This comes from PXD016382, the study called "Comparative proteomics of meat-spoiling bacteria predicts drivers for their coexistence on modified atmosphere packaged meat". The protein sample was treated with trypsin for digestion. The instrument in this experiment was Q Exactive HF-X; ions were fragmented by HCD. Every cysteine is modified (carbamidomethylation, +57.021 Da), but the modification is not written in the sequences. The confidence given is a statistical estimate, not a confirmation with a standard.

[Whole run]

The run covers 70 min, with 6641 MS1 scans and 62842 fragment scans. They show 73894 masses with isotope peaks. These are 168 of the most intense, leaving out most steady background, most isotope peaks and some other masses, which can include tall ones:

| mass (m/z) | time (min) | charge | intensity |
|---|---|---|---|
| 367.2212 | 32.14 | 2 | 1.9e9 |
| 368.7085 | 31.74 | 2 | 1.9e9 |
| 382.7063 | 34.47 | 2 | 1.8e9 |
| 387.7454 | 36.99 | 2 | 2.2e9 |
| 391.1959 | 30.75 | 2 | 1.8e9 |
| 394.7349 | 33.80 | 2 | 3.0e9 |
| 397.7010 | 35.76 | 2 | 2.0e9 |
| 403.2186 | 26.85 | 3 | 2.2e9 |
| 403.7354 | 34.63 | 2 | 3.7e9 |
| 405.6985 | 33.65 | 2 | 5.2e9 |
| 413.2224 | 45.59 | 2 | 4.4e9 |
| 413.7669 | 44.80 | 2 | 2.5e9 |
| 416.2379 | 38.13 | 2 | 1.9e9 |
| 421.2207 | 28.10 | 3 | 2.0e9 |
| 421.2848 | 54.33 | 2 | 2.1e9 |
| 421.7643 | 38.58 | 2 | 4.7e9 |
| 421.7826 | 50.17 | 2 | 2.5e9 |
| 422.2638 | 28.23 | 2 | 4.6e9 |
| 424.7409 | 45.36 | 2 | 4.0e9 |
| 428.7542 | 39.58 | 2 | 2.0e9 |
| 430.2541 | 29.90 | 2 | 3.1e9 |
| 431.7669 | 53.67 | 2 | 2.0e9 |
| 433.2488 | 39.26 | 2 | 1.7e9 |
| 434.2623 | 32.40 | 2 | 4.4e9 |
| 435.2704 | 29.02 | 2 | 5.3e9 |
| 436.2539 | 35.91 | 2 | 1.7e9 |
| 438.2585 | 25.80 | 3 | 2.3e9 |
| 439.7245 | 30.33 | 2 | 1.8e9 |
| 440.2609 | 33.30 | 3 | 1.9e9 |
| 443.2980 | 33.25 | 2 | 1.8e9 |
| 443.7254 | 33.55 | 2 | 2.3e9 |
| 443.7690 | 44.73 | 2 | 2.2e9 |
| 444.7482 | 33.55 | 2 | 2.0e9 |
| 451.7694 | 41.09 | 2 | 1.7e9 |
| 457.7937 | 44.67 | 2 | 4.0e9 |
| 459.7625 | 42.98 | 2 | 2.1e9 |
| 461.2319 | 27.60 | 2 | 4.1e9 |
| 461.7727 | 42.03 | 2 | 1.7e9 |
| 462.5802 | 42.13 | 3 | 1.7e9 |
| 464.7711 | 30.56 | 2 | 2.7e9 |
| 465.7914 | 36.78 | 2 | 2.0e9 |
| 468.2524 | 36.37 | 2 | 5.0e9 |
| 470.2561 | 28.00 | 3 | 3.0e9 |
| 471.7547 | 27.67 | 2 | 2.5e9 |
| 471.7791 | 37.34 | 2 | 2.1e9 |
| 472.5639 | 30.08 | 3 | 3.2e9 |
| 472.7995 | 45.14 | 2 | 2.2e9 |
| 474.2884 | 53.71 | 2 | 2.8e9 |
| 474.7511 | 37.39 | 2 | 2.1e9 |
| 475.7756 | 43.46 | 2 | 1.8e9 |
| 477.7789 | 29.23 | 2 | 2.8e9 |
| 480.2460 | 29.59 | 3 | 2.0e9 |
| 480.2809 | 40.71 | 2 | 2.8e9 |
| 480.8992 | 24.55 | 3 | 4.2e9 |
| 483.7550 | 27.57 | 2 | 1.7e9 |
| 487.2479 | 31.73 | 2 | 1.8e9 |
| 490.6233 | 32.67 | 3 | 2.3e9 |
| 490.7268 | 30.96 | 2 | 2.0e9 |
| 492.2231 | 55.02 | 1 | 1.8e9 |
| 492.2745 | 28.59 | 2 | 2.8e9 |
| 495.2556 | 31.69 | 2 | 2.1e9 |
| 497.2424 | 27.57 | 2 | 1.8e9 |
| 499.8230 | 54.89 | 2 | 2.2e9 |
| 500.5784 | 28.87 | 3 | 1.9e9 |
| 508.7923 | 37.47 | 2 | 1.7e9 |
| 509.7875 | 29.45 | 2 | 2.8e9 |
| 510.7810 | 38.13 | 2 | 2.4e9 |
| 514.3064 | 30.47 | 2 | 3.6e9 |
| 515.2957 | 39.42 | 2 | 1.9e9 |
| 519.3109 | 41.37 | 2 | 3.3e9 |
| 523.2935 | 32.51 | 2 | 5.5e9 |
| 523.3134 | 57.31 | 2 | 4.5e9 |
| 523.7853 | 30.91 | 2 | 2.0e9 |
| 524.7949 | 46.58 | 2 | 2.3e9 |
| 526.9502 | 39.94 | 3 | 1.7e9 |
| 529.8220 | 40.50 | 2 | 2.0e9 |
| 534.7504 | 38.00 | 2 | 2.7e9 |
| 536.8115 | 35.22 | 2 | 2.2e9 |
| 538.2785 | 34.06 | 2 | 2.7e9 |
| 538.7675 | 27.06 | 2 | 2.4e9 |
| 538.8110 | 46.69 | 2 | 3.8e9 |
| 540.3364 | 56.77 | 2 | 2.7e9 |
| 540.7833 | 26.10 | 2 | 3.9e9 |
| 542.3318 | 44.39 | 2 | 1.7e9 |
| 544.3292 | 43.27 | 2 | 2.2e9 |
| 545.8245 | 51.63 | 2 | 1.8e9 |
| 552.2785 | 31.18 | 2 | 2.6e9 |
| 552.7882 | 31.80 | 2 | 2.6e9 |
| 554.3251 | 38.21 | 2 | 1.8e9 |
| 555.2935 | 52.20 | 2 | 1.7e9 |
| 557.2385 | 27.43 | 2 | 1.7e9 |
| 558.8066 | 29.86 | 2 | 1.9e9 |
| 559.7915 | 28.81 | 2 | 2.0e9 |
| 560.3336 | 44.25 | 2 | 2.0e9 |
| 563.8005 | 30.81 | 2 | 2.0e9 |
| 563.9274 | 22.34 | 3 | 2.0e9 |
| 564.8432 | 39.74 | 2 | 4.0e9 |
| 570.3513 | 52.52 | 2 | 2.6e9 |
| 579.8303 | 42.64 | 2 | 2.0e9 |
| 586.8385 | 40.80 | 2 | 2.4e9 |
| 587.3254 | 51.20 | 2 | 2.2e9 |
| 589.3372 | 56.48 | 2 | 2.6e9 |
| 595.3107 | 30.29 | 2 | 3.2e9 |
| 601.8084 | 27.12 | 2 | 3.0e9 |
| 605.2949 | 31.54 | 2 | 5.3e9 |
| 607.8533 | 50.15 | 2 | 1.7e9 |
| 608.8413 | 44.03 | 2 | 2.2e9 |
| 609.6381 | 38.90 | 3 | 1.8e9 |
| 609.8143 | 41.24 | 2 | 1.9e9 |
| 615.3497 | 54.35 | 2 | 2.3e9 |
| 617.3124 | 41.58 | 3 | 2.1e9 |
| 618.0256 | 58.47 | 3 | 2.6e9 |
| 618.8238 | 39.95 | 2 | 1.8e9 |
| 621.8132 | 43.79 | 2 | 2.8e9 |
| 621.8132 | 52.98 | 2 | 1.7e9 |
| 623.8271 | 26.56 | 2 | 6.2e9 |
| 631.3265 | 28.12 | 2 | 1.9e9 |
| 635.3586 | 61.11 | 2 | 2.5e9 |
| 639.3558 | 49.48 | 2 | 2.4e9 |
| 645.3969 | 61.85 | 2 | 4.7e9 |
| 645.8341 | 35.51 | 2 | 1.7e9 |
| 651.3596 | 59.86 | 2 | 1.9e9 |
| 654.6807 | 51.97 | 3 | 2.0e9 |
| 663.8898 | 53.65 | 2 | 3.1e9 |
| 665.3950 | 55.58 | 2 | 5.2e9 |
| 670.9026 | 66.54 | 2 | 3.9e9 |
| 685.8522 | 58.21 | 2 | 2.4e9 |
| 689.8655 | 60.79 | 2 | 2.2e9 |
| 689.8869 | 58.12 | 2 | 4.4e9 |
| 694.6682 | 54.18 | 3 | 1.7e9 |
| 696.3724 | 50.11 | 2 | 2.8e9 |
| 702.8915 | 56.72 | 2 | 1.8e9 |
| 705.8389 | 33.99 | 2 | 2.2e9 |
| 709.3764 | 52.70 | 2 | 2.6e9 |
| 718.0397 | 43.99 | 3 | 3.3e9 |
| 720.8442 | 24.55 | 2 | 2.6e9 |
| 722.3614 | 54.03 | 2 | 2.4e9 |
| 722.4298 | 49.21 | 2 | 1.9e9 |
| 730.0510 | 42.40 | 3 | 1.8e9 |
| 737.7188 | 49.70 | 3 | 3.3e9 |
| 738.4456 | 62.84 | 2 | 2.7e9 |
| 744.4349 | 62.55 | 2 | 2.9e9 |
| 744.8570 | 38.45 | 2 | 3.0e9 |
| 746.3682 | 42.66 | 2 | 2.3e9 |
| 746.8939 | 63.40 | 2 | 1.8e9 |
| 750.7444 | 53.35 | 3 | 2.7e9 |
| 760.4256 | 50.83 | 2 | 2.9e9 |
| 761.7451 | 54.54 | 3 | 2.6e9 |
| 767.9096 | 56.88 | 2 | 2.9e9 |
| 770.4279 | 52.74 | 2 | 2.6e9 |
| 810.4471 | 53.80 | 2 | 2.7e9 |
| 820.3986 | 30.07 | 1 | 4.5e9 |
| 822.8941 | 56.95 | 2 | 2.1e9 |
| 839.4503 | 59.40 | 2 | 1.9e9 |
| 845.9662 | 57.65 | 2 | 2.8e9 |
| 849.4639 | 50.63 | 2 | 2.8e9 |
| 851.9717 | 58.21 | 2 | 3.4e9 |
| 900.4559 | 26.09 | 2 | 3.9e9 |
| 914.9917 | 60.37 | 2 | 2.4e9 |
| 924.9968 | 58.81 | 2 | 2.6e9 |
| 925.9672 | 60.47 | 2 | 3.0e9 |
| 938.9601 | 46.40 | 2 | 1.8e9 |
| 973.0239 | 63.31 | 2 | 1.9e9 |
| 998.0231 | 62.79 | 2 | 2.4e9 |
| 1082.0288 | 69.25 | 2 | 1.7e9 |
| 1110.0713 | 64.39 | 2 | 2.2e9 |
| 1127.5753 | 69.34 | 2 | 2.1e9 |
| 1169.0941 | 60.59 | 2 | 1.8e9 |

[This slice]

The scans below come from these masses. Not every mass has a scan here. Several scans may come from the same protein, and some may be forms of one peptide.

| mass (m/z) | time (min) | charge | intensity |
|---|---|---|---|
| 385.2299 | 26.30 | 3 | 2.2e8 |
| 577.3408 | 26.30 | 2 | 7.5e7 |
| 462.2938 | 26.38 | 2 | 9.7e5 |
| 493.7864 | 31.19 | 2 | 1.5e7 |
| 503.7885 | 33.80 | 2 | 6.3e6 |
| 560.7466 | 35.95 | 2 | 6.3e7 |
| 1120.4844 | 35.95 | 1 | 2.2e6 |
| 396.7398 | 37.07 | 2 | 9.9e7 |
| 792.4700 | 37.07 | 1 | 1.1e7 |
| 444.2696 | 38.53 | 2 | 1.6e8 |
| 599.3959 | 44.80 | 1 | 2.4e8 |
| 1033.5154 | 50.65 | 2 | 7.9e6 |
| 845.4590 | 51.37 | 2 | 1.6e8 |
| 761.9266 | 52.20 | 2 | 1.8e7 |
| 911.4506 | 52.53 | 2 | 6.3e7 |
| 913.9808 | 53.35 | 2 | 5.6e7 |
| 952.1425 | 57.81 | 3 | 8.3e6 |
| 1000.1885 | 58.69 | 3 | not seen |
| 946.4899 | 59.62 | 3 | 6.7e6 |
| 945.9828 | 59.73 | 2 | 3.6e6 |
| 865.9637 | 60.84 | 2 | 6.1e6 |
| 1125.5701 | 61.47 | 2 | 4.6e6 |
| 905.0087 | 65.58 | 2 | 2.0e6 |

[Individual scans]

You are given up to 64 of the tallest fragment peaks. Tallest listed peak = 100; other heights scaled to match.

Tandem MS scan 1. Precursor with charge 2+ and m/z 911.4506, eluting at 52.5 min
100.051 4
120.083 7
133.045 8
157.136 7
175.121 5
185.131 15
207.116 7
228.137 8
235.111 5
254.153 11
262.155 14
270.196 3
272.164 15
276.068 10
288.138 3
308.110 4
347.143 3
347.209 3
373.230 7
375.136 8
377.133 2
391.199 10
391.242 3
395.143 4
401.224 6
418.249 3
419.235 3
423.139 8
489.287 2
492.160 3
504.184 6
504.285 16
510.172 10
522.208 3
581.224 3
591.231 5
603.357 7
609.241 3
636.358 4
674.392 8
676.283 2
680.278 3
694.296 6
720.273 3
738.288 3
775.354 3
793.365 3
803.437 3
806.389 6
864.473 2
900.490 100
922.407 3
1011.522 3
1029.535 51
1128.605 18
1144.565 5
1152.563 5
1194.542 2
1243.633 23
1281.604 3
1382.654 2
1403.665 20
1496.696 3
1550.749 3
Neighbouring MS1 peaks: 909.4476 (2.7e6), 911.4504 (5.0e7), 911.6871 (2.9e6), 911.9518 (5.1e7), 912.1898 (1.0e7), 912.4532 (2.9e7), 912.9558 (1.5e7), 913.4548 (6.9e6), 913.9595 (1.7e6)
Identified fragments: 175.121 [y1 +R], 262.155 [y2 +S], 391.199 [y3 +E], 504.285 [y4 +I], 603.357 [y5 +V], 674.392 [y6 +A], 803.437 [y7 +E], 900.490 [y8 +P], 1029.535 [y9 +E], 1128.605 [y10 +V], 1243.633 [y11 +D], 1403.665 [y12 +C], 1550.749 [y13 +F], 185.131 [b2 +LA], 272.164 [b3 +S], 419.235 [b4 +F], 694.296 [b6 +CD], 793.365 [b7 +V], 922.407 [b8 +E], 1011.522 [y9-18], 254.153 [b3-18], 401.224 [b4-18], 676.283 [b6-18], 775.354 [b7-18], 157.136 [a2], 391.242 [a4], 207.116 [SF-28 internal], 235.111 [SF internal], 276.068 [CD internal], 308.110 [FC internal], 375.136 [CDV internal], 377.133 [SFC-18 internal], 395.143 [SFC internal], 423.139 [FCD internal], 504.184 [CDVE internal], 510.172 [SFCD internal], 522.208 [FCDV internal], 120.083 [immonium F], 133.045 [immonium C(cam)]
Top hit: LASFCDVEPEAVIESR - high
Likely interfering peptide: INVNTECQEVFAAATR, 2+, precursor 911.95. Ions: 228.137 [b2], 347.209 [y3], 418.249 [y4], 489.287 [y5], 636.358 [y6], 864.473 [y8], 1152.563 [y10], 1281.604 [y11], 1382.654 [y12], 1496.696 [y13]

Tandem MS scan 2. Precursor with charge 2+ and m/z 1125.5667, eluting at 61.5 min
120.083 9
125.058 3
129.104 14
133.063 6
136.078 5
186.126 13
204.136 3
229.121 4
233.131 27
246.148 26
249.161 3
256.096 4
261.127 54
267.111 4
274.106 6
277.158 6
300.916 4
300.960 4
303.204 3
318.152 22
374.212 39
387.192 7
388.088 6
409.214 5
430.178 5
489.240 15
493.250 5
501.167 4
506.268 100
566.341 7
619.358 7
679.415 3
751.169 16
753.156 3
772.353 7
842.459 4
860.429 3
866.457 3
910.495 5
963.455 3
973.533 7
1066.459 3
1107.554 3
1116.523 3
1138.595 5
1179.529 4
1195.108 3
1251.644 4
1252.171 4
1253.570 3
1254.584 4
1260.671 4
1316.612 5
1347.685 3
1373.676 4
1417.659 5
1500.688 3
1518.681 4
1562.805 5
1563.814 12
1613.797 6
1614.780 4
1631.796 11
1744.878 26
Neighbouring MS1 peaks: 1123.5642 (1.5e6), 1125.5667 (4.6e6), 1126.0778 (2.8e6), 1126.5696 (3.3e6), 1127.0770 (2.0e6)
Identified fragments: 133.063 [y1 +N], 246.148 [y2 +L], 409.214 [y3 +Y], 506.268 [y4 +P], 619.358 [y5 +I], 772.353 [b8], 1066.459 [b10 +MY], 1316.612 [b12 +IH], 1417.659 [b13 +T], 1631.796 [b15 +TL], 1744.878 [b16 +I], 229.121 [y2-17], 489.240 [y4-17], 1500.688 [b14-18], 1613.797 [b15-18], 1614.780 [b15-17], 256.096 [GSE-18 internal], 274.106 [GSE internal], 374.212 [IPY internal], 136.078 [immonium Y]
Top hit: ADVGSENVMYIHTTLIPYLN - fairly high

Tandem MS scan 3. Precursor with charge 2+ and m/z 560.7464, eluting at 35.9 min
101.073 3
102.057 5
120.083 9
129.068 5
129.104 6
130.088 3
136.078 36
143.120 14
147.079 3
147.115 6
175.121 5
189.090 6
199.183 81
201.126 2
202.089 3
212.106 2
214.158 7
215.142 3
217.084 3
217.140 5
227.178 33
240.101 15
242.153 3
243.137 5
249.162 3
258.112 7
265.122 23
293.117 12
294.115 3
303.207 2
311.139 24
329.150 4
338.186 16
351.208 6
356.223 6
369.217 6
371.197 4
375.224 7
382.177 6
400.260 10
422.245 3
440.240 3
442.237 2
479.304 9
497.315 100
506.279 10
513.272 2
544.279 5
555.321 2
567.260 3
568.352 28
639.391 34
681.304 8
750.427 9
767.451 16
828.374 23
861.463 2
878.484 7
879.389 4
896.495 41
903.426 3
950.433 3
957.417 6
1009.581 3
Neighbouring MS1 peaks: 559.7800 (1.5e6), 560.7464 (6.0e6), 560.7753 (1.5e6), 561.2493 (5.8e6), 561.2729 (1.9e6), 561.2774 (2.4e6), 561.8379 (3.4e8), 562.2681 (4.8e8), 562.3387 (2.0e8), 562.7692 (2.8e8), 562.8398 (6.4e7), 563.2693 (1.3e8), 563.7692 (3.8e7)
Identified fragments: 175.121 [y1 +R], 338.186 [y2 +Y], 567.260 [y4 +ND], 681.304 [y5 +N], 828.374 [y6 +F], 957.417 [y7 +E], 293.117 [b2 +YE], 265.122 [a2], 102.057 [immonium E], 120.083 [immonium F], 136.078 [immonium Y]
Top hit: YEFNNDYR - high

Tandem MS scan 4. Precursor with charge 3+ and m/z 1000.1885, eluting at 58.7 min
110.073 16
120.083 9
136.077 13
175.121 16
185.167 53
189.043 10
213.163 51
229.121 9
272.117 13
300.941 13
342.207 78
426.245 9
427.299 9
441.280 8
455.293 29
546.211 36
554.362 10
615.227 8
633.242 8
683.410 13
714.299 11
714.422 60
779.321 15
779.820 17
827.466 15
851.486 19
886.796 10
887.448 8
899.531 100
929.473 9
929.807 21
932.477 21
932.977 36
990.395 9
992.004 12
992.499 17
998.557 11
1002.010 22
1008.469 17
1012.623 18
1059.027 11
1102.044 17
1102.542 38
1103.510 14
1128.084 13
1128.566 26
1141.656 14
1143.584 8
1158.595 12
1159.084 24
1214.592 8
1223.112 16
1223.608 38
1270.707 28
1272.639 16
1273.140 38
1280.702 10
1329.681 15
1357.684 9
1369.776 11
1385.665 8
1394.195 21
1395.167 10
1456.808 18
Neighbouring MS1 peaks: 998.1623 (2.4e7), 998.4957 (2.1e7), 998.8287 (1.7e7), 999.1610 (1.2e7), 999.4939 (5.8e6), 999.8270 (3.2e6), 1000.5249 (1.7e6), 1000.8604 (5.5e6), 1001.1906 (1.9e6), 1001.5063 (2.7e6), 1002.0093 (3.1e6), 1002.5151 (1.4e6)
Identified fragments: 175.121 [y1 +R], 714.422 [y6], 851.486 [y7 +H], 426.245 [y7^2], 1357.684 [y11], 932.477 [y15^2], 1102.044 [y18^2 +SDH], 1223.112 [y20^2 +EL], 1272.639 [y21^2 +V], 929.473 [y23^3 +EI], 213.163 [b2 +LV], 342.207 [b3 +E], 455.293 [b4 +I], 554.362 [b5 +V], 683.410 [b6 +E], 998.557 [b9 +LSD], 1214.592 [y20-17^2], 992.004 [b17-18^2], 992.499 [b17-17^2], 185.167 [a2], 427.299 [a4], 441.280 [VEIV internal], 110.073 [immonium H], 120.083 [immonium F], 136.077 [immonium Y], 929.807 [y23^3 iso1], 932.977 [y15^2 iso1], 1102.542 [y18^2 iso1], 1223.608 [y20^2 iso1], 1273.140 [y21^2 iso1]
Top hit: LVEIVELSDHPFYVACQFHPELISR - high

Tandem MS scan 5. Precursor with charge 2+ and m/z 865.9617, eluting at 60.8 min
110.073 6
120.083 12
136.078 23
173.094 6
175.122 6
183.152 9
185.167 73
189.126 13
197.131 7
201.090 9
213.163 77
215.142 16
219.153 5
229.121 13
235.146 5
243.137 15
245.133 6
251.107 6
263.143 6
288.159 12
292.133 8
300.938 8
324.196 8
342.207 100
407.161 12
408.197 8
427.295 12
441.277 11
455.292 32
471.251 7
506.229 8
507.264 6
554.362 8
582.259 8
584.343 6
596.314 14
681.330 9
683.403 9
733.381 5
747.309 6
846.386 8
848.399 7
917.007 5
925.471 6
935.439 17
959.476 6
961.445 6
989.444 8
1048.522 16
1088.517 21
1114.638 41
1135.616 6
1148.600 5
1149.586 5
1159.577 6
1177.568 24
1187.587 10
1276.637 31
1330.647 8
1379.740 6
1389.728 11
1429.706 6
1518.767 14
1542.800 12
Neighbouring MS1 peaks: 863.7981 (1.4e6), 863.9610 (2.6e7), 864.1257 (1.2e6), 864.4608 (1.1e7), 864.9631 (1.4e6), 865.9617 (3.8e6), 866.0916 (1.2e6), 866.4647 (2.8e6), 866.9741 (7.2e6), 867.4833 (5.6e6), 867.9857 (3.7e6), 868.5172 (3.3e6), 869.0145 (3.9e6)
Compared with scan 4, this peptide measures about 1267.63 Da lighter. The peaks in common include scan 4's b2, b3, b4, b5 and b6.
Identified fragments: 189.126 [y2 +VA], 596.314 [y5 +PFY], 733.381 [y6 +H], 848.399 [y7 +D], 935.439 [y8 +S], 1048.522 [y9 +L], 1177.568 [y10 +E], 1276.637 [y11 +V], 1389.728 [y12 +I], 1518.767 [y13 +E], 213.163 [b2 +LV], 342.207 [b3 +E], 455.292 [b4 +I], 554.362 [b5 +V], 683.403 [b6 +E], 1135.616 [b10], 1379.740 [b12 +PF], 1542.800 [b13 +Y], 324.196 [b3-18], 185.167 [a2], 427.295 [a4], 215.142 [EI-28 internal], 229.121 [VE internal], 235.146 [YV-28 internal], 243.137 [EI internal], 245.133 [PF internal], 263.143 [YV internal], 408.197 [PFY internal], 441.277 [VEIV internal], 471.251 [EIVE internal], 507.264 [PFYV internal], 110.073 [immonium H], 120.083 [immonium F], 136.078 [immonium Y]
Top hit: LVEIVELSDHPFYVA - high

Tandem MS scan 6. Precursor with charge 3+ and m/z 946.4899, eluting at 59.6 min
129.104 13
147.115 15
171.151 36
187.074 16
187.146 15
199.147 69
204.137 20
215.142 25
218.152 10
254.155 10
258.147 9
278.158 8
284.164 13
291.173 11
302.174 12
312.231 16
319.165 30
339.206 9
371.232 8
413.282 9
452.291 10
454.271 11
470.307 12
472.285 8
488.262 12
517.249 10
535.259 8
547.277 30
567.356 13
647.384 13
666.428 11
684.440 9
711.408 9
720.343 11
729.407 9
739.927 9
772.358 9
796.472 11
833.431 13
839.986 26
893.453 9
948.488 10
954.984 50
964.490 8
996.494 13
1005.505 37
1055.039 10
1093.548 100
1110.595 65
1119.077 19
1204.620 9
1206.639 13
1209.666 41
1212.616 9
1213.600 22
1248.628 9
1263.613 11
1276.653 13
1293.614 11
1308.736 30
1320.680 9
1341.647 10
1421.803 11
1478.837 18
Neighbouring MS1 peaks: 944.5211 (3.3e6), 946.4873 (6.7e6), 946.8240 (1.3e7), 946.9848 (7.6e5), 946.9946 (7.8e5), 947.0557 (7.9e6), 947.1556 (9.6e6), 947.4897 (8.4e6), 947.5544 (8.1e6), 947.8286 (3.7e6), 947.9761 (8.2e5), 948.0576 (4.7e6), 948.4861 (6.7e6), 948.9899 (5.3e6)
Identified fragments: 147.115 [y1 +K], 278.158 [y2 +M], 535.259 [y5 +AGE], 720.343 [y7 +NA], 833.431 [y8 +L], 996.494 [y9 +Y], 1093.548 [y10 +P], 547.277 [y10^2], 1206.639 [y11 +I], 1204.620 [y21^2], 1276.653 [y23^2 +GS], 187.074 [b2 +AD], 772.358 [b8], 129.104 [y1-18], 517.249 [y5-18], 258.147 [a3]
Top hit: ADVGSENVMYIHTTLIPYLNAAGEMK - fairly high

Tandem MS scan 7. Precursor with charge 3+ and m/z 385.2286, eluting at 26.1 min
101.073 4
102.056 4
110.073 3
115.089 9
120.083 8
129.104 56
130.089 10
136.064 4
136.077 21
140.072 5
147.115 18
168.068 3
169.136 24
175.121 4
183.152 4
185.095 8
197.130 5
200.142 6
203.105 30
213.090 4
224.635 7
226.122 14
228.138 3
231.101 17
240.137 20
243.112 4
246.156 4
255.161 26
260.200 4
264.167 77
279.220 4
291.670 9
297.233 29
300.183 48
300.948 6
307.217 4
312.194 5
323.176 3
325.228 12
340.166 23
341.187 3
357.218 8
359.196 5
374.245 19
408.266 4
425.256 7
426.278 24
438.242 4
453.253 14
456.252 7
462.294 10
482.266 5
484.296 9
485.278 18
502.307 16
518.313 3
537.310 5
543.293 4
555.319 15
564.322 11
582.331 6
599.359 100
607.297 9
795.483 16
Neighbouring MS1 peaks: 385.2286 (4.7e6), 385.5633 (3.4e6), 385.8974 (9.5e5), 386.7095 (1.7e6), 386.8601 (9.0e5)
Identified fragments: 147.115 [y1 +K], 260.200 [y2 +L], 374.245 [y3 +N], 502.307 [y4 +Q], 599.359 [y5 +P], 300.183 [y5^2], 795.483 [y7 +PV], 462.294 [y8^2 +K], 231.101 [b2 +TE], 359.196 [b3 +K], 456.252 [b4 +P], 555.319 [b5 +V], 129.104 [y1-18], 130.089 [y1-17], 357.218 [y3-17], 484.296 [y4-18], 485.278 [y4-17], 582.331 [y5-17], 291.670 [y5-17^2], 213.090 [b2-18], 341.187 [b3-18], 438.242 [b4-18], 537.310 [b5-18], 203.105 [a2], 169.136 [PV-28 internal], 197.130 [PV internal], 200.142 [NL-28 internal], 226.122 [PQ internal], 228.138 [NL internal], 243.112 [QN internal], 325.228 [KPV internal], 340.166 [PQN internal], 453.253 [PQNL internal], 101.073 [immonium Q], 102.056 [immonium E]
Top hit: TEKPVPQNLK - high

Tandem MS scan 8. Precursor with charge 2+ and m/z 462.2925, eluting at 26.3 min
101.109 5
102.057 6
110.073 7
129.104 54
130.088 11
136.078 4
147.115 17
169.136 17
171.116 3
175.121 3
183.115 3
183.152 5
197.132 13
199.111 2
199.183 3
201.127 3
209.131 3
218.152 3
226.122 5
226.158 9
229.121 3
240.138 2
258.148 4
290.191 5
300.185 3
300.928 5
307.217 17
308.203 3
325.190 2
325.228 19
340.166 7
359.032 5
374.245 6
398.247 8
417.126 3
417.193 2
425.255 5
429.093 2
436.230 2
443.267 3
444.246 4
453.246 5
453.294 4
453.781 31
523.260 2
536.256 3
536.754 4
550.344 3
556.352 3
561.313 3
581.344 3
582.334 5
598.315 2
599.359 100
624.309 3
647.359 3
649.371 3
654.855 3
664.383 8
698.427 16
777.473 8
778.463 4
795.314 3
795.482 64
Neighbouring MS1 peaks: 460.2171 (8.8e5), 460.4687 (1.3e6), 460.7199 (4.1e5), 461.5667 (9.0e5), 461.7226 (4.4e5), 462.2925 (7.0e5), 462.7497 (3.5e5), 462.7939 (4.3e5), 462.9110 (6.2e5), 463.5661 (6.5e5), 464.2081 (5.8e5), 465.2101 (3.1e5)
Compared with scan 7, this peptide measures about 230.09 Da lighter. Shared peaks include scan 7's y1, y3, y5, y5^2 and y7. Moved by the same mass: that scan's b4 to 226.158 (b2 here), b5 to 325.228 (b3 here).
Identified fragments: 147.115 [y1 +K], 374.245 [y3 +NL], 599.359 [y5 +PQ], 300.185 [y5^2], 698.427 [y6 +V], 795.482 [y7 +P], 398.247 [y7^2], 226.158 [b2 +KP], 325.228 [b3 +V], 550.344 [b5 +PQ], 664.383 [b6 +N], 777.473 [b7 +L], 129.104 [y1-18], 130.088 [y1-17], 582.334 [y5-17], 778.463 [y7-17], 209.131 [b2-17], 307.217 [b3-18], 308.203 [b3-17], 647.359 [b6-17], 101.109 [a1], 453.781 [precursor-17^2], 169.136 [PV-28 internal], 197.132 [PV internal], 226.122 [PQ internal], 325.190 [VPQ internal], 340.166 [PQN internal]
Top hit: KPVPQNLK - high

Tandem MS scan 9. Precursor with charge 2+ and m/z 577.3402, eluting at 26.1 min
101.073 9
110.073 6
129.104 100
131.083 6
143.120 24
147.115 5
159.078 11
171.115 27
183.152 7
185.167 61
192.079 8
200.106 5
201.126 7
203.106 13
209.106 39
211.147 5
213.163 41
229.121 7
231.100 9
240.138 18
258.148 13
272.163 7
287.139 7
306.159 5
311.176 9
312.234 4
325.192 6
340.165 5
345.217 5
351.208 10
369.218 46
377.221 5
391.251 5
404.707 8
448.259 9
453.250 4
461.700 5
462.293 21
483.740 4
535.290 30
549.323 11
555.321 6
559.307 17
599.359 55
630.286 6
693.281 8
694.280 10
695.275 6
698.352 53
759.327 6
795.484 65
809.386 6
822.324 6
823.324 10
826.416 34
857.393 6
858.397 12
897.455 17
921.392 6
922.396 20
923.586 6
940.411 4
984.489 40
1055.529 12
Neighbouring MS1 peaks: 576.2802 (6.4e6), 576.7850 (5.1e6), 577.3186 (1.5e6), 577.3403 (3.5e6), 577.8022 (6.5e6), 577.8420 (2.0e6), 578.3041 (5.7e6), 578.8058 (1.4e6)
The same neutral mass as scan 7, in a different charge state and at about the same time. Shared peaks include that scan's b2, b5, y1, y5, y7 and y8^2.
Identified fragments: 147.115 [y1 +K], 599.359 [y5], 795.484 [y7 +PV], 923.586 [y8 +K], 462.293 [y8^2], 231.100 [b2 +TE], 555.321 [b5 +KPV], 129.104 [y1-18], 203.106 [a2], 101.073 [immonium Q]
Top hit: TEKPVPQNLK - fairly high
Likely interfering peptide: VASAQYSATTR, 2+, precursor 577.80. Ions: 171.115 [b2], 258.148 [b3], 377.221 [y3], 448.259 [y4], 535.290 [y5], 698.352 [y6], 826.416 [y7], 897.455 [y8], 984.489 [y9], 1055.529 [y10]

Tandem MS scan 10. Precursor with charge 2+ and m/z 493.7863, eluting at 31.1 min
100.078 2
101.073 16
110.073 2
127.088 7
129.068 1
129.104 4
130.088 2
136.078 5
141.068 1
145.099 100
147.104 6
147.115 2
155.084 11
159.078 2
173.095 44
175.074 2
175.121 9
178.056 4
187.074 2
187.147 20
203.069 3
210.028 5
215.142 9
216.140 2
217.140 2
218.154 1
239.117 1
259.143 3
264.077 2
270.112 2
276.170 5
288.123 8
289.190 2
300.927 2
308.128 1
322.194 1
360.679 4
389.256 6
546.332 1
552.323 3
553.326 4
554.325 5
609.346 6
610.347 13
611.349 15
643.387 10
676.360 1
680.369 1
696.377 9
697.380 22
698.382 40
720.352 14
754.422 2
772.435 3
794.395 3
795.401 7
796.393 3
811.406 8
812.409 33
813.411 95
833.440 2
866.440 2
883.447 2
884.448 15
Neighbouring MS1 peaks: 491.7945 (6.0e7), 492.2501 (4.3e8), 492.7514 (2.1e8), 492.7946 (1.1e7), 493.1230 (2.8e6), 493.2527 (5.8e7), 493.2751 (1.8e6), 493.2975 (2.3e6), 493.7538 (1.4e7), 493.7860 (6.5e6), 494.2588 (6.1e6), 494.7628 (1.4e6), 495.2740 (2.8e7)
Identified fragments: 147.115 [y1 +K], 218.154 [y2 +A], 289.190 [y3 +A], 546.332 [y6 +GTV], 643.387 [y7 +P], 322.194 [y7^2], 772.435 [y8 +E], 215.142 [b2 +TL], 698.382 [b7], 129.104 [y1-18], 130.088 [y1-17], 754.422 [y8-18], 680.369 [b7-18], 187.147 [a2]
Top hit: TLEPGTVAAK - high

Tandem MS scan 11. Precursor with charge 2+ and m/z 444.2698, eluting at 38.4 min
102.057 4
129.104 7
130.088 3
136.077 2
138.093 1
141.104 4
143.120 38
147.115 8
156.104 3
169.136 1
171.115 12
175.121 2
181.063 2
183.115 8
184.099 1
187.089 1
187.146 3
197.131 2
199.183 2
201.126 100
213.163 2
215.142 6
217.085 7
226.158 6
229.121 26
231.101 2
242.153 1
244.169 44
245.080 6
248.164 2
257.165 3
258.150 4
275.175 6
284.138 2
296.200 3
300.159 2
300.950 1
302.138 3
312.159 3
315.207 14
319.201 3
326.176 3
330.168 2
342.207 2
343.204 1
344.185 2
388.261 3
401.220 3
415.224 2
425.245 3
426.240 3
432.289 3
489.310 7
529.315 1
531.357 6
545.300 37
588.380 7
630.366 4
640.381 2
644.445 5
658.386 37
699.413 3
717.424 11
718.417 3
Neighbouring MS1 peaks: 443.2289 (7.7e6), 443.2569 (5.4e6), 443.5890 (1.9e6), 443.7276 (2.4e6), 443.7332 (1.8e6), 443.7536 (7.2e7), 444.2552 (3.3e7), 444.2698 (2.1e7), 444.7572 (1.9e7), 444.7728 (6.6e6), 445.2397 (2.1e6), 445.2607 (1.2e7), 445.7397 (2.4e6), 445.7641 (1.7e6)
Identified fragments: 147.115 [y1 +K], 275.175 [y2 +Q], 388.261 [y3 +I], 489.310 [y4 +T], 588.380 [y5 +V], 717.424 [y6 +E], 171.115 [b2 +GL], 300.159 [b3 +E], 129.104 [y1-18], 130.088 [y1-17], 257.165 [y2-18], 258.150 [y2-17], 699.413 [y6-18], 143.120 [a2], 312.159 [EVT-18 internal], 330.168 [EVT internal], 342.207 [LEV internal], 343.204 [TIQ internal], 102.057 [immonium E]
Top hit: GLEVTIQK - high

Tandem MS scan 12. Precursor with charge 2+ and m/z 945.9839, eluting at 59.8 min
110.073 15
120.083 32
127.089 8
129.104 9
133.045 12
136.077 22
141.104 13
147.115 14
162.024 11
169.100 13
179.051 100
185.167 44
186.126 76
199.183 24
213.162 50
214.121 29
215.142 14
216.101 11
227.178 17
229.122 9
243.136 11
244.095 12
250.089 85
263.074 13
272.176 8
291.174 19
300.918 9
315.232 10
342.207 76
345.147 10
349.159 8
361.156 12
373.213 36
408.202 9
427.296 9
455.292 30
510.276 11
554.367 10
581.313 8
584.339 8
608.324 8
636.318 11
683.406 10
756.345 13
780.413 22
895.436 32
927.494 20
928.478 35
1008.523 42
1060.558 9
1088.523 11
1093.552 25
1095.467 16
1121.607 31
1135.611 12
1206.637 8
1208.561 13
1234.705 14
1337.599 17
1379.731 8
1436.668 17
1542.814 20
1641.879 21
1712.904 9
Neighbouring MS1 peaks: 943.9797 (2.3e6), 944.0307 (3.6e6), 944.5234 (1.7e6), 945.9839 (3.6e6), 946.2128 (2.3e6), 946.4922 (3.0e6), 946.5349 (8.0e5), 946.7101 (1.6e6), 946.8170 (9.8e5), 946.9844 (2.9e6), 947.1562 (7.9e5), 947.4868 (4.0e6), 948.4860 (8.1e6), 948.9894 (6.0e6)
Compared with scan 5, this peptide measures about 160.04 Da heavier. The peaks in common include scan 5's b2, b3, b4, b5, b6, b10, b12 and b13. Moved by the same mass: scan 5's y5 to 756.345 (y6 here), y8 to 1095.467 (y9 here), y9 to 1208.561 (y10 here), y10 to 1337.599 (y11 here), y11 to 1436.668 (y12 here).
Identified fragments: 179.051 [y1 +C], 250.089 [y2 +A], 349.159 [y3 +V], 756.345 [y6 +PFY], 1095.467 [y9 +SDH], 1208.561 [y10 +L], 1337.599 [y11 +E], 1436.668 [y12 +V], 213.162 [b2 +LV], 342.207 [b3 +E], 455.292 [b4 +I], 554.367 [b5 +V], 683.406 [b6 +E], 1135.611 [b10], 1379.731 [b12 +PF], 1542.814 [b13 +Y], 1641.879 [b14 +V], 1712.904 [b15 +A], 185.167 [a2], 427.296 [a4], 215.142 [EI-28 internal], 229.122 [VE internal], 243.136 [EI internal], 110.073 [immonium H], 120.083 [immonium F], 133.045 [immonium C(cam)], 136.077 [immonium Y]
Top hit: LVEIVELSDHPFYVAC - high

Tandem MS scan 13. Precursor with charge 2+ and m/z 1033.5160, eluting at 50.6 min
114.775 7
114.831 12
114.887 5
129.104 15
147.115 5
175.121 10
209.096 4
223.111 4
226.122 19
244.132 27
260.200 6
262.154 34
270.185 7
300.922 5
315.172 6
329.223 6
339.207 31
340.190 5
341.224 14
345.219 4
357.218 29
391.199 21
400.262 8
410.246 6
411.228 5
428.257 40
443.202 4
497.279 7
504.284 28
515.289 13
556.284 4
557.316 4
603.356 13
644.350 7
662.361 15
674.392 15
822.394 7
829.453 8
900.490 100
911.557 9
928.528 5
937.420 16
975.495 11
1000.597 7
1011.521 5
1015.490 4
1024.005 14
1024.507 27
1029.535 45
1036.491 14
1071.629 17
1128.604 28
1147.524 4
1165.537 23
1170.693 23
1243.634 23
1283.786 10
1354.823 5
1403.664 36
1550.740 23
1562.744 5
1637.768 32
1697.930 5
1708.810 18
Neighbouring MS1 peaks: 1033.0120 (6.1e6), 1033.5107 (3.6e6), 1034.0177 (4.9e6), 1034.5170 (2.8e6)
Identified fragments: 175.121 [y1 +R], 262.154 [y2 +S], 391.199 [y3 +E], 504.284 [y4 +I], 603.356 [y5 +V], 674.392 [y6 +A], 900.490 [y8 +PE], 1029.535 [y9 +E], 1128.604 [y10 +V], 1243.634 [y11 +D], 1403.664 [y12 +C], 1550.740 [y13 +F], 1637.768 [y14 +S], 1708.810 [y15 +A], 975.495 [y17^2 +KL], 244.132 [b2 +DK], 357.218 [b3 +L], 428.257 [b4 +A], 515.289 [b5 +S], 662.361 [b6 +F], 822.394 [b7 +C], 937.420 [b8 +D], 1036.491 [b9 +V], 1165.537 [b10 +E], 1011.521 [y9-18], 226.122 [b2-18], 339.207 [b3-18], 340.190 [b3-17], 410.246 [b4-18], 411.228 [b4-17], 497.279 [b5-18], 644.350 [b6-18], 1147.524 [b10-18], 329.223 [a3], 400.262 [a4], 1024.005 [precursor-18^2], 1024.507 [precursor-17^2]
Top hit: DKLASFCDVEPEAVIESR as its M+1 isotope - high

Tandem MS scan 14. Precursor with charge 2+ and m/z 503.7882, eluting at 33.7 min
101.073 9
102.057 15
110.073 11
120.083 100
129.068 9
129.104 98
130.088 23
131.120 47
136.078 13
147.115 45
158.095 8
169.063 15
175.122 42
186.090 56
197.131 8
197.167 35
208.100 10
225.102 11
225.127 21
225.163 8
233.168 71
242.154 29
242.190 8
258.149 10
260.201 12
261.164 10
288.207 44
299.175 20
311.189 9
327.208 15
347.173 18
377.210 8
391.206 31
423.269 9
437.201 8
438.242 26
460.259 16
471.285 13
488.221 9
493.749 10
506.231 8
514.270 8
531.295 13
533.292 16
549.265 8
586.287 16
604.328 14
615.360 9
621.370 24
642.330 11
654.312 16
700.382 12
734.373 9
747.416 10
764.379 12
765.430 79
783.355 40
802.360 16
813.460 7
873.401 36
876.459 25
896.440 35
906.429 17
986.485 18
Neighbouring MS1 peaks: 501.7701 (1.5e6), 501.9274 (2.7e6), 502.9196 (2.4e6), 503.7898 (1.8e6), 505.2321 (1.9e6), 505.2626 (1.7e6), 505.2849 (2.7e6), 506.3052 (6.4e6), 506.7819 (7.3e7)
Identified fragments: 147.115 [y1 +K], 260.201 [y2 +L], 423.269 [y3 +Y], 621.370 [y5 +PT], 311.189 [y5^2], 765.430 [y7 +GS], 242.154 [b2 +LQ], 299.175 [b3 +G], 129.104 [y1-18], 130.088 [y1-17], 242.190 [y2-18], 747.416 [y7-18], 876.459 [y8-17], 438.242 [y8-18^2], 225.127 [b2-17], 101.073 [immonium Q], 136.078 [immonium Y]
Top hit: LQGSPTYLK - low or LQGSPTYIK - low
Likely interfering peptide: RGATFAEDQAIGDR, 3+, precursor 502.92. Ions: 175.122 [y1], 347.173 [y3], 460.259 [y4], 531.295 [y5], 533.292 [b5], 604.328 [b6]

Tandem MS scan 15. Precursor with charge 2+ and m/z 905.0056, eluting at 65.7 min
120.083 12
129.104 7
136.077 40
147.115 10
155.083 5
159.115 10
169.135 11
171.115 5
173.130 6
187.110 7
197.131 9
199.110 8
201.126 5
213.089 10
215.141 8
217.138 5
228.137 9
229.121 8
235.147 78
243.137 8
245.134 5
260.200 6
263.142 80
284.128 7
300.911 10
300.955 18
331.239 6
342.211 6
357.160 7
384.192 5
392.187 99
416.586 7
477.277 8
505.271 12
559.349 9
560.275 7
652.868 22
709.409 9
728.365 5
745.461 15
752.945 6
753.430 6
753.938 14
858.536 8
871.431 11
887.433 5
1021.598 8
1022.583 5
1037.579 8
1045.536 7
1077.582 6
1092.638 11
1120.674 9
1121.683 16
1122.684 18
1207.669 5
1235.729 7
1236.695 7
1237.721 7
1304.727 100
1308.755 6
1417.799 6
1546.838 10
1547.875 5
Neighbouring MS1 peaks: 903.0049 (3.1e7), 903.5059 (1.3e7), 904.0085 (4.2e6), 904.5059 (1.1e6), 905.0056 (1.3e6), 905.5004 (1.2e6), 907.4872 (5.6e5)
Identified fragments: 147.115 [y1 +K], 260.200 [y2 +L], 331.239 [y3 +A], 559.349 [y5 +VE], 745.461 [y7 +SV], 858.536 [y8 +L], 1021.598 [y9 +Y], 1092.638 [y10 +A], 1207.669 [y11 +D], 1304.727 [y12 +P], 652.868 [y12^2], 1417.799 [y13 +L], 709.409 [y13^2], 1546.838 [y14 +E], 263.142 [b2 +YV], 392.187 [b3 +E], 505.271 [b4 +L], 129.104 [y1-18], 245.134 [b2-18], 235.147 [a2], 477.277 [a4], 159.115 [SV-28 internal], 173.130 [LS-28 internal], 187.110 [SV internal], 201.126 [LS internal], 213.089 [PD internal], 215.141 [EL-28 internal], 229.121 [VE internal], 243.137 [EL internal], 284.128 [PDA internal], 560.275 [PDAYL internal], 136.077 [immonium Y]
Top hit: YVELPDAYLSVVEALK - fairly high

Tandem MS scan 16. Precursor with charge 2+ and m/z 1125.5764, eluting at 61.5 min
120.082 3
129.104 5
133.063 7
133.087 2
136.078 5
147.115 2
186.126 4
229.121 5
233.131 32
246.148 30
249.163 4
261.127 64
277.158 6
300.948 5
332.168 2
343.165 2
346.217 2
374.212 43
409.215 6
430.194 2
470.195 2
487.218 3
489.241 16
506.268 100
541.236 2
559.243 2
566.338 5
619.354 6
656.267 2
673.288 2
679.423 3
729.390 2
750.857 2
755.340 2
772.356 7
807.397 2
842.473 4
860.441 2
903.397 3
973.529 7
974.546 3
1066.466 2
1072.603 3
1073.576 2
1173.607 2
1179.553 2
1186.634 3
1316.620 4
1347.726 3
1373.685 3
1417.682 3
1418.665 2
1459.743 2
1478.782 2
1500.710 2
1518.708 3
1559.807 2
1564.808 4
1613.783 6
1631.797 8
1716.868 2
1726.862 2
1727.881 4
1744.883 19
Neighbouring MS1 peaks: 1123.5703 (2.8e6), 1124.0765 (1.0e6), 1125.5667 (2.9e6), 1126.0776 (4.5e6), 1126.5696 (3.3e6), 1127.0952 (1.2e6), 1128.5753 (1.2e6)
Same precursor as scan 2 and at about the same time. The peaks in common include that scan's b12, b15, b16, y1, y2, y3, y4 and y5.
Identified fragments: 133.063 [y1 +N], 246.148 [y2 +L], 409.215 [y3 +Y], 506.268 [y4 +P], 619.354 [y5 +I], 1478.782 [y12], 343.165 [b4], 559.243 [b6 +SE], 673.288 [b7 +N], 772.356 [b8 +V], 903.397 [b9 +M], 1066.466 [b10 +Y], 1179.553 [b11 +I], 1316.620 [b12 +H], 1518.708 [b14 +TT], 1631.797 [b15 +L], 1744.883 [b16 +I], 229.121 [y2-17], 489.241 [y4-17], 541.236 [b6-18], 656.267 [b7-17], 1500.710 [b14-18], 750.857 [b14-18^2], 1613.783 [b15-18], 807.397 [b15-18^2], 1726.862 [b16-18], 233.131 [PY-28 internal], 249.163 [YI-28 internal], 261.127 [PY internal], 277.158 [YI internal], 374.212 [IPY internal], 136.078 [immonium Y]
Top hit: ADVGSENVMYIHTTLIPYLN - high

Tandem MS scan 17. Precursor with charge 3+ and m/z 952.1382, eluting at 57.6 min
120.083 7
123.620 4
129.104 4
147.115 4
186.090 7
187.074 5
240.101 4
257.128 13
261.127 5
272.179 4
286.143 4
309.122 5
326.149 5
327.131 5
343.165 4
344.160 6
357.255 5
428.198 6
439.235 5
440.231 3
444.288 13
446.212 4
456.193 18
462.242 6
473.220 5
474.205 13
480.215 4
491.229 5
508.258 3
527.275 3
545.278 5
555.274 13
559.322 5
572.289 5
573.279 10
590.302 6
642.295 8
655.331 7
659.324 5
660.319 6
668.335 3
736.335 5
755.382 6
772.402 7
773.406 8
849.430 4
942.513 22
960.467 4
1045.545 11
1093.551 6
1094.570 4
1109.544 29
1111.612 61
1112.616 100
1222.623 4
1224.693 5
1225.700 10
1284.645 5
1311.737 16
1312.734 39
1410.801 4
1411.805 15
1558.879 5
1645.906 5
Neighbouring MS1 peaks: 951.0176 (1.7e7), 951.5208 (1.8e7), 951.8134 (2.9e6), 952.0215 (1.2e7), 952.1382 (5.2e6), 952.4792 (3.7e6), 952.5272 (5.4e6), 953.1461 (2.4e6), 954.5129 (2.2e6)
Identified fragments: 147.115 [y1 +K], 480.215 [y4 +GEM[Oxidation]], 736.335 [y7 +NAA], 849.430 [y8 +L], 1109.544 [y10 +PY], 555.274 [y10^2], 1222.623 [y11 +I], 187.074 [b2 +AD], 286.143 [b3 +V], 343.165 [b4 +G], 129.104 [y1-18], 1045.545 [y10-64]
Top hit: ADVGSEN[Deamidated]VMYIHTTLIPYLNAAGEM[Oxidation]K - low or ADVGSENVMYIHTTLIPYLNAAGEM[Oxidation]K as its M+1 isotope - low

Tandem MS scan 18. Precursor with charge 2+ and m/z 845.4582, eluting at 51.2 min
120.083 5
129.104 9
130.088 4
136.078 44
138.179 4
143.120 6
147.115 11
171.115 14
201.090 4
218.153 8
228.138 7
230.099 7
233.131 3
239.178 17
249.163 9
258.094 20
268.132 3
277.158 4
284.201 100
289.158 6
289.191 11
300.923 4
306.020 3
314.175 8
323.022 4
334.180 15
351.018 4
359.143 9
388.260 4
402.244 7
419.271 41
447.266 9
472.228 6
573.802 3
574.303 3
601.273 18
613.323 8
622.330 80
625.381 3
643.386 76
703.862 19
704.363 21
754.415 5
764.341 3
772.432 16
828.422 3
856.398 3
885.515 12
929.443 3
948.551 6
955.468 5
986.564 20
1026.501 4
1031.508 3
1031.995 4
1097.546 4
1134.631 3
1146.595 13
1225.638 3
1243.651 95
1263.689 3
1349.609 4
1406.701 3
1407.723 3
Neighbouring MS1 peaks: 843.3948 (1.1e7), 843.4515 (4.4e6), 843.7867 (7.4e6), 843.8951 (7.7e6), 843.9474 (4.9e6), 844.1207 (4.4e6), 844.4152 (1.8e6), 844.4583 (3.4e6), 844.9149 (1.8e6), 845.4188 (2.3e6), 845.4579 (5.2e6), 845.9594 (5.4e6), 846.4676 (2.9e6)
Relative to scan 10, the neutral mass is about 703.34 Da heavier. The peaks in common include scan 10's y1, y2, y3, y7 and y8.
Identified fragments: 147.115 [y1 +K], 218.153 [y2 +A], 289.191 [y3 +A], 388.260 [y4 +V], 643.386 [y7 +PGT], 772.432 [y8 +E], 885.515 [y9 +L], 986.564 [y10 +T], 1146.595 [y11 +C], 573.802 [y11^2], 1243.651 [y12 +P], 622.330 [y12^2], 703.862 [y13^2 +Y], 171.115 [b2 +LG], 284.201 [b3 +L], 447.266 [b4 +Y], 129.104 [y1-18], 130.088 [y1-17], 625.381 [y7-18], 754.415 [y8-18], 1225.638 [y12-18], 613.323 [y12-18^2], 143.120 [a2], 419.271 [a4], 230.099 [PC-28 internal], 249.163 [LY-28 internal], 258.094 [PC internal], 277.158 [LY internal], 334.180 [GLY internal], 359.143 [PCT internal], 472.228 [PCTL internal], 601.273 [PCTLE internal], 136.078 [immonium Y], 574.303 [y11^2 iso1], 704.363 [y13^2 iso1]
Top hit: LGLYPCTLEPGTVAAK - high

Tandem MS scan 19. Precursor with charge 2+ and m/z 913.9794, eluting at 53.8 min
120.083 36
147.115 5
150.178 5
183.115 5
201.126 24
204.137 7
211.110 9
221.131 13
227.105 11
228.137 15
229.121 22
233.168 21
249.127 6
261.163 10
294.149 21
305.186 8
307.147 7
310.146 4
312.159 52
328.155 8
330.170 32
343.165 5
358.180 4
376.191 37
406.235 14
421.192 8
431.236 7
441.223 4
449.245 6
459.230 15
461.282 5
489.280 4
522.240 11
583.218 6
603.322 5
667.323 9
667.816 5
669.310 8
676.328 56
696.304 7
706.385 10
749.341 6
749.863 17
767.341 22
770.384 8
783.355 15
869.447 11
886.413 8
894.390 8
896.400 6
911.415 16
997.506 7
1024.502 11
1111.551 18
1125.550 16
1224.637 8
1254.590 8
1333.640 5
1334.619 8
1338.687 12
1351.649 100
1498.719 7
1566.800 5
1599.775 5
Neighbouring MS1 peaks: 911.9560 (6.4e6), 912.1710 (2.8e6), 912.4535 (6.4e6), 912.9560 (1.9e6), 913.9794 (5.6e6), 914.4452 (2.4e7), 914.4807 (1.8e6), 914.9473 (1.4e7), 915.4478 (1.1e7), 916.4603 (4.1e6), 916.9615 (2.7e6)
Identified fragments: 147.115 [y1 +K], 204.137 [y2 +G], 305.186 [y3 +T], 406.235 [y4 +T], 706.385 [y7 +SNV], 869.447 [y8 +Y], 997.506 [y9 +Q], 1111.551 [y10 +N], 1224.637 [y11 +L], 1338.687 [y12 +N], 1566.800 [y14 +DI], 261.163 [b2 +FI], 376.191 [b3 +D], 489.280 [b4 +I], 603.322 [b5 +N], 358.180 [b3-18], 233.168 [a2], 461.282 [a4], 343.165 [DIN internal], 120.083 [immonium F]
Top hit: FIDINLNQYSNVTTGK - high
Likely interfering peptide: EVTFPETIQNFTNCK, 2+, precursor 914.44. Ions: 229.121 [b2], 307.147 [y2], 330.170 [b3], 421.192 [y3], 522.240 [y4], 669.310 [y5], 783.355 [y6], 911.415 [y7], 1024.502 [y8], 1125.550 [y9], 1254.590 [y10], 1351.649 [y11], 1498.719 [y12], 1599.775 [y13]

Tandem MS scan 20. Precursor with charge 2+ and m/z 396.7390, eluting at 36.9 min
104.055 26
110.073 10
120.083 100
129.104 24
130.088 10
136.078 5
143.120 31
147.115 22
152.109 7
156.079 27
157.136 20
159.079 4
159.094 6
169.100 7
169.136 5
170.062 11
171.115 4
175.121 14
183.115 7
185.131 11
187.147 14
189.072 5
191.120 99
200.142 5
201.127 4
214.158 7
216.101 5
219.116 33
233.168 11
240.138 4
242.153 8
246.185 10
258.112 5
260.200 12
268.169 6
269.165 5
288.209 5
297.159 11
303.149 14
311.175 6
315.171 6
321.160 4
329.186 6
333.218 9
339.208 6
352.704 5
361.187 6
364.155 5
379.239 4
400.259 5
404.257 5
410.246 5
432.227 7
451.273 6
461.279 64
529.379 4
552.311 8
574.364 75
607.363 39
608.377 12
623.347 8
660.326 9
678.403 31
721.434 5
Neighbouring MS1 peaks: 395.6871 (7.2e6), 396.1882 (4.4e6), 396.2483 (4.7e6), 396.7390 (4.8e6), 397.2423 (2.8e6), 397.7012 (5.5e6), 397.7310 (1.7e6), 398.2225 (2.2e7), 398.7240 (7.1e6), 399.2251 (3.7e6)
Identified fragments: 147.115 [y1 +K], 246.185 [y2 +V], 333.218 [y3 +S], 404.257 [y4 +A], 461.279 [y5 +G], 574.364 [y6 +I], 721.434 [y7 +F], 219.116 [b2 +AF], 129.104 [y1-18], 130.088 [y1-17], 352.704 [y7-17^2], 191.120 [a2], 143.120 [IG-28 internal], 159.079 [AS internal], 171.115 [IG internal], 216.101 [GAS internal], 242.153 [IGA internal], 315.171 [GASV internal], 329.186 [IGAS internal], 120.083 [immonium F]
Top hit: AFIGASVK - high

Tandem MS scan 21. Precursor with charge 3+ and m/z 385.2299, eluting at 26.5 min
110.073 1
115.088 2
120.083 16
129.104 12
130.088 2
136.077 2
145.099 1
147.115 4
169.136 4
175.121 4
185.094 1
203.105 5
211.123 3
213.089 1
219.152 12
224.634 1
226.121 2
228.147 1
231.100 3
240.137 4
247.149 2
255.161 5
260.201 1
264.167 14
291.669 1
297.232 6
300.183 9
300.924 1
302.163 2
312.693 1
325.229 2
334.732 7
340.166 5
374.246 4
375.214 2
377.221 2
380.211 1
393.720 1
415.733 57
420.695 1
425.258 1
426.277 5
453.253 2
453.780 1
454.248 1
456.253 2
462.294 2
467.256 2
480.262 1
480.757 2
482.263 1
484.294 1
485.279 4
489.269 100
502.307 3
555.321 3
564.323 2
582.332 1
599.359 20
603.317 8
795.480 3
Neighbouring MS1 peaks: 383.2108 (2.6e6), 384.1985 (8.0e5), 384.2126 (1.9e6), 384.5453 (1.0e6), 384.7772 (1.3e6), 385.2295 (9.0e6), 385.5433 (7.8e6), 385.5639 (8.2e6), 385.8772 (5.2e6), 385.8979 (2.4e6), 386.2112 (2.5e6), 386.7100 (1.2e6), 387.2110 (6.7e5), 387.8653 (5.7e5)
The same neutral mass as scan 9, at another charge and at about the same time. Recurring here: scan 9's b2, b5, y1, y5, y7 and y8^2.
Identified fragments: 147.115 [y1 +K], 260.201 [y2 +L], 374.246 [y3 +N], 502.307 [y4 +Q], 599.359 [y5 +P], 300.183 [y5^2], 795.480 [y7 +PV], 462.294 [y8^2 +K], 231.100 [b2 +TE], 456.253 [b4 +KP], 555.321 [b5 +V], 129.104 [y1-18], 130.088 [y1-17], 484.294 [y4-18], 485.279 [y4-17], 582.332 [y5-17], 291.669 [y5-17^2], 453.780 [y8-17^2], 213.089 [b2-18], 203.105 [a2]
Top hit: TEKPVPQNLK - high

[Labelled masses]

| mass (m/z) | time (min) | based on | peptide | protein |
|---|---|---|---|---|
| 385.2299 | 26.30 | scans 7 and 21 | TEKPVPQNLK | pyrG |
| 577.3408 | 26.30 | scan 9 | TEKPVPQNLK | pyrG |
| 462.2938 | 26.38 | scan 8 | KPVPQNLK | pyrG |
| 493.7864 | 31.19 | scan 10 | TLEPGTVAAK | pyrG |
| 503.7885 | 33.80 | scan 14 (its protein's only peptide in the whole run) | LQGSPTYLK (I or L uncertain) | Rrf2 family transcriptional regulator (A0AAW9K538) (rests on one peptide) |
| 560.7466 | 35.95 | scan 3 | YEFNNDYR | pyrG |
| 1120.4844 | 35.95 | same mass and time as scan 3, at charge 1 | YEFNNDYR | pyrG |
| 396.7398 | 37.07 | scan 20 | AFIGASVK | pyrG |
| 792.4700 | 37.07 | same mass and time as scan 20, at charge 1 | AFIGASVK | pyrG |
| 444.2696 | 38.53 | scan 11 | GLEVTIQK | pyrG |
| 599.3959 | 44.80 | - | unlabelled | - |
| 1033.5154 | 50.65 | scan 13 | DKLASFCDVEPEAVIESR as its M+1 isotope | pyrG |
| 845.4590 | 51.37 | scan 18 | LGLYPCTLEPGTVAAK | pyrG |
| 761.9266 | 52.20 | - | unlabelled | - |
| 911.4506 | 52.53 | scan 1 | LASFCDVEPEAVIESR | pyrG |
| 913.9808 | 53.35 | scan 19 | FIDINLNQYSNVTTGK | pyrG |
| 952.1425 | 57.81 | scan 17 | ADVGSEN[Deamidated]VMYIHTTLIPYLNAAGEM[Oxidation]K (uncertain) | pyrG |
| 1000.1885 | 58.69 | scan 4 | LVEIVELSDHPFYVACQFHPELISR | pyrG |
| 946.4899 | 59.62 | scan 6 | ADVGSENVMYIHTTLIPYLNAAGEMK | pyrG |
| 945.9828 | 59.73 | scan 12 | LVEIVELSDHPFYVAC | pyrG |
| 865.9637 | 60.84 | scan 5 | LVEIVELSDHPFYVA | pyrG |
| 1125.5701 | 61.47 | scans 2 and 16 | ADVGSENVMYIHTTLIPYLN | pyrG |
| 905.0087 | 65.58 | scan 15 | YVELPDAYLSVVEALK | pyrG |

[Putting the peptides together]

- Scans 1, 2, 3, 4, 5, 6, 7, 8, 9, 10, 11, 12, 13, 15, 16, 17, 18, 19, 20 and 21: 16 peptides of CTP synthase (pyrG, A0AAW9JQY5). These scans cover residues 32-39, 78-93, 163-188, 213-240, 299-314, 433-448, 464-471, 490-514 and 524-531 of its 531 residues.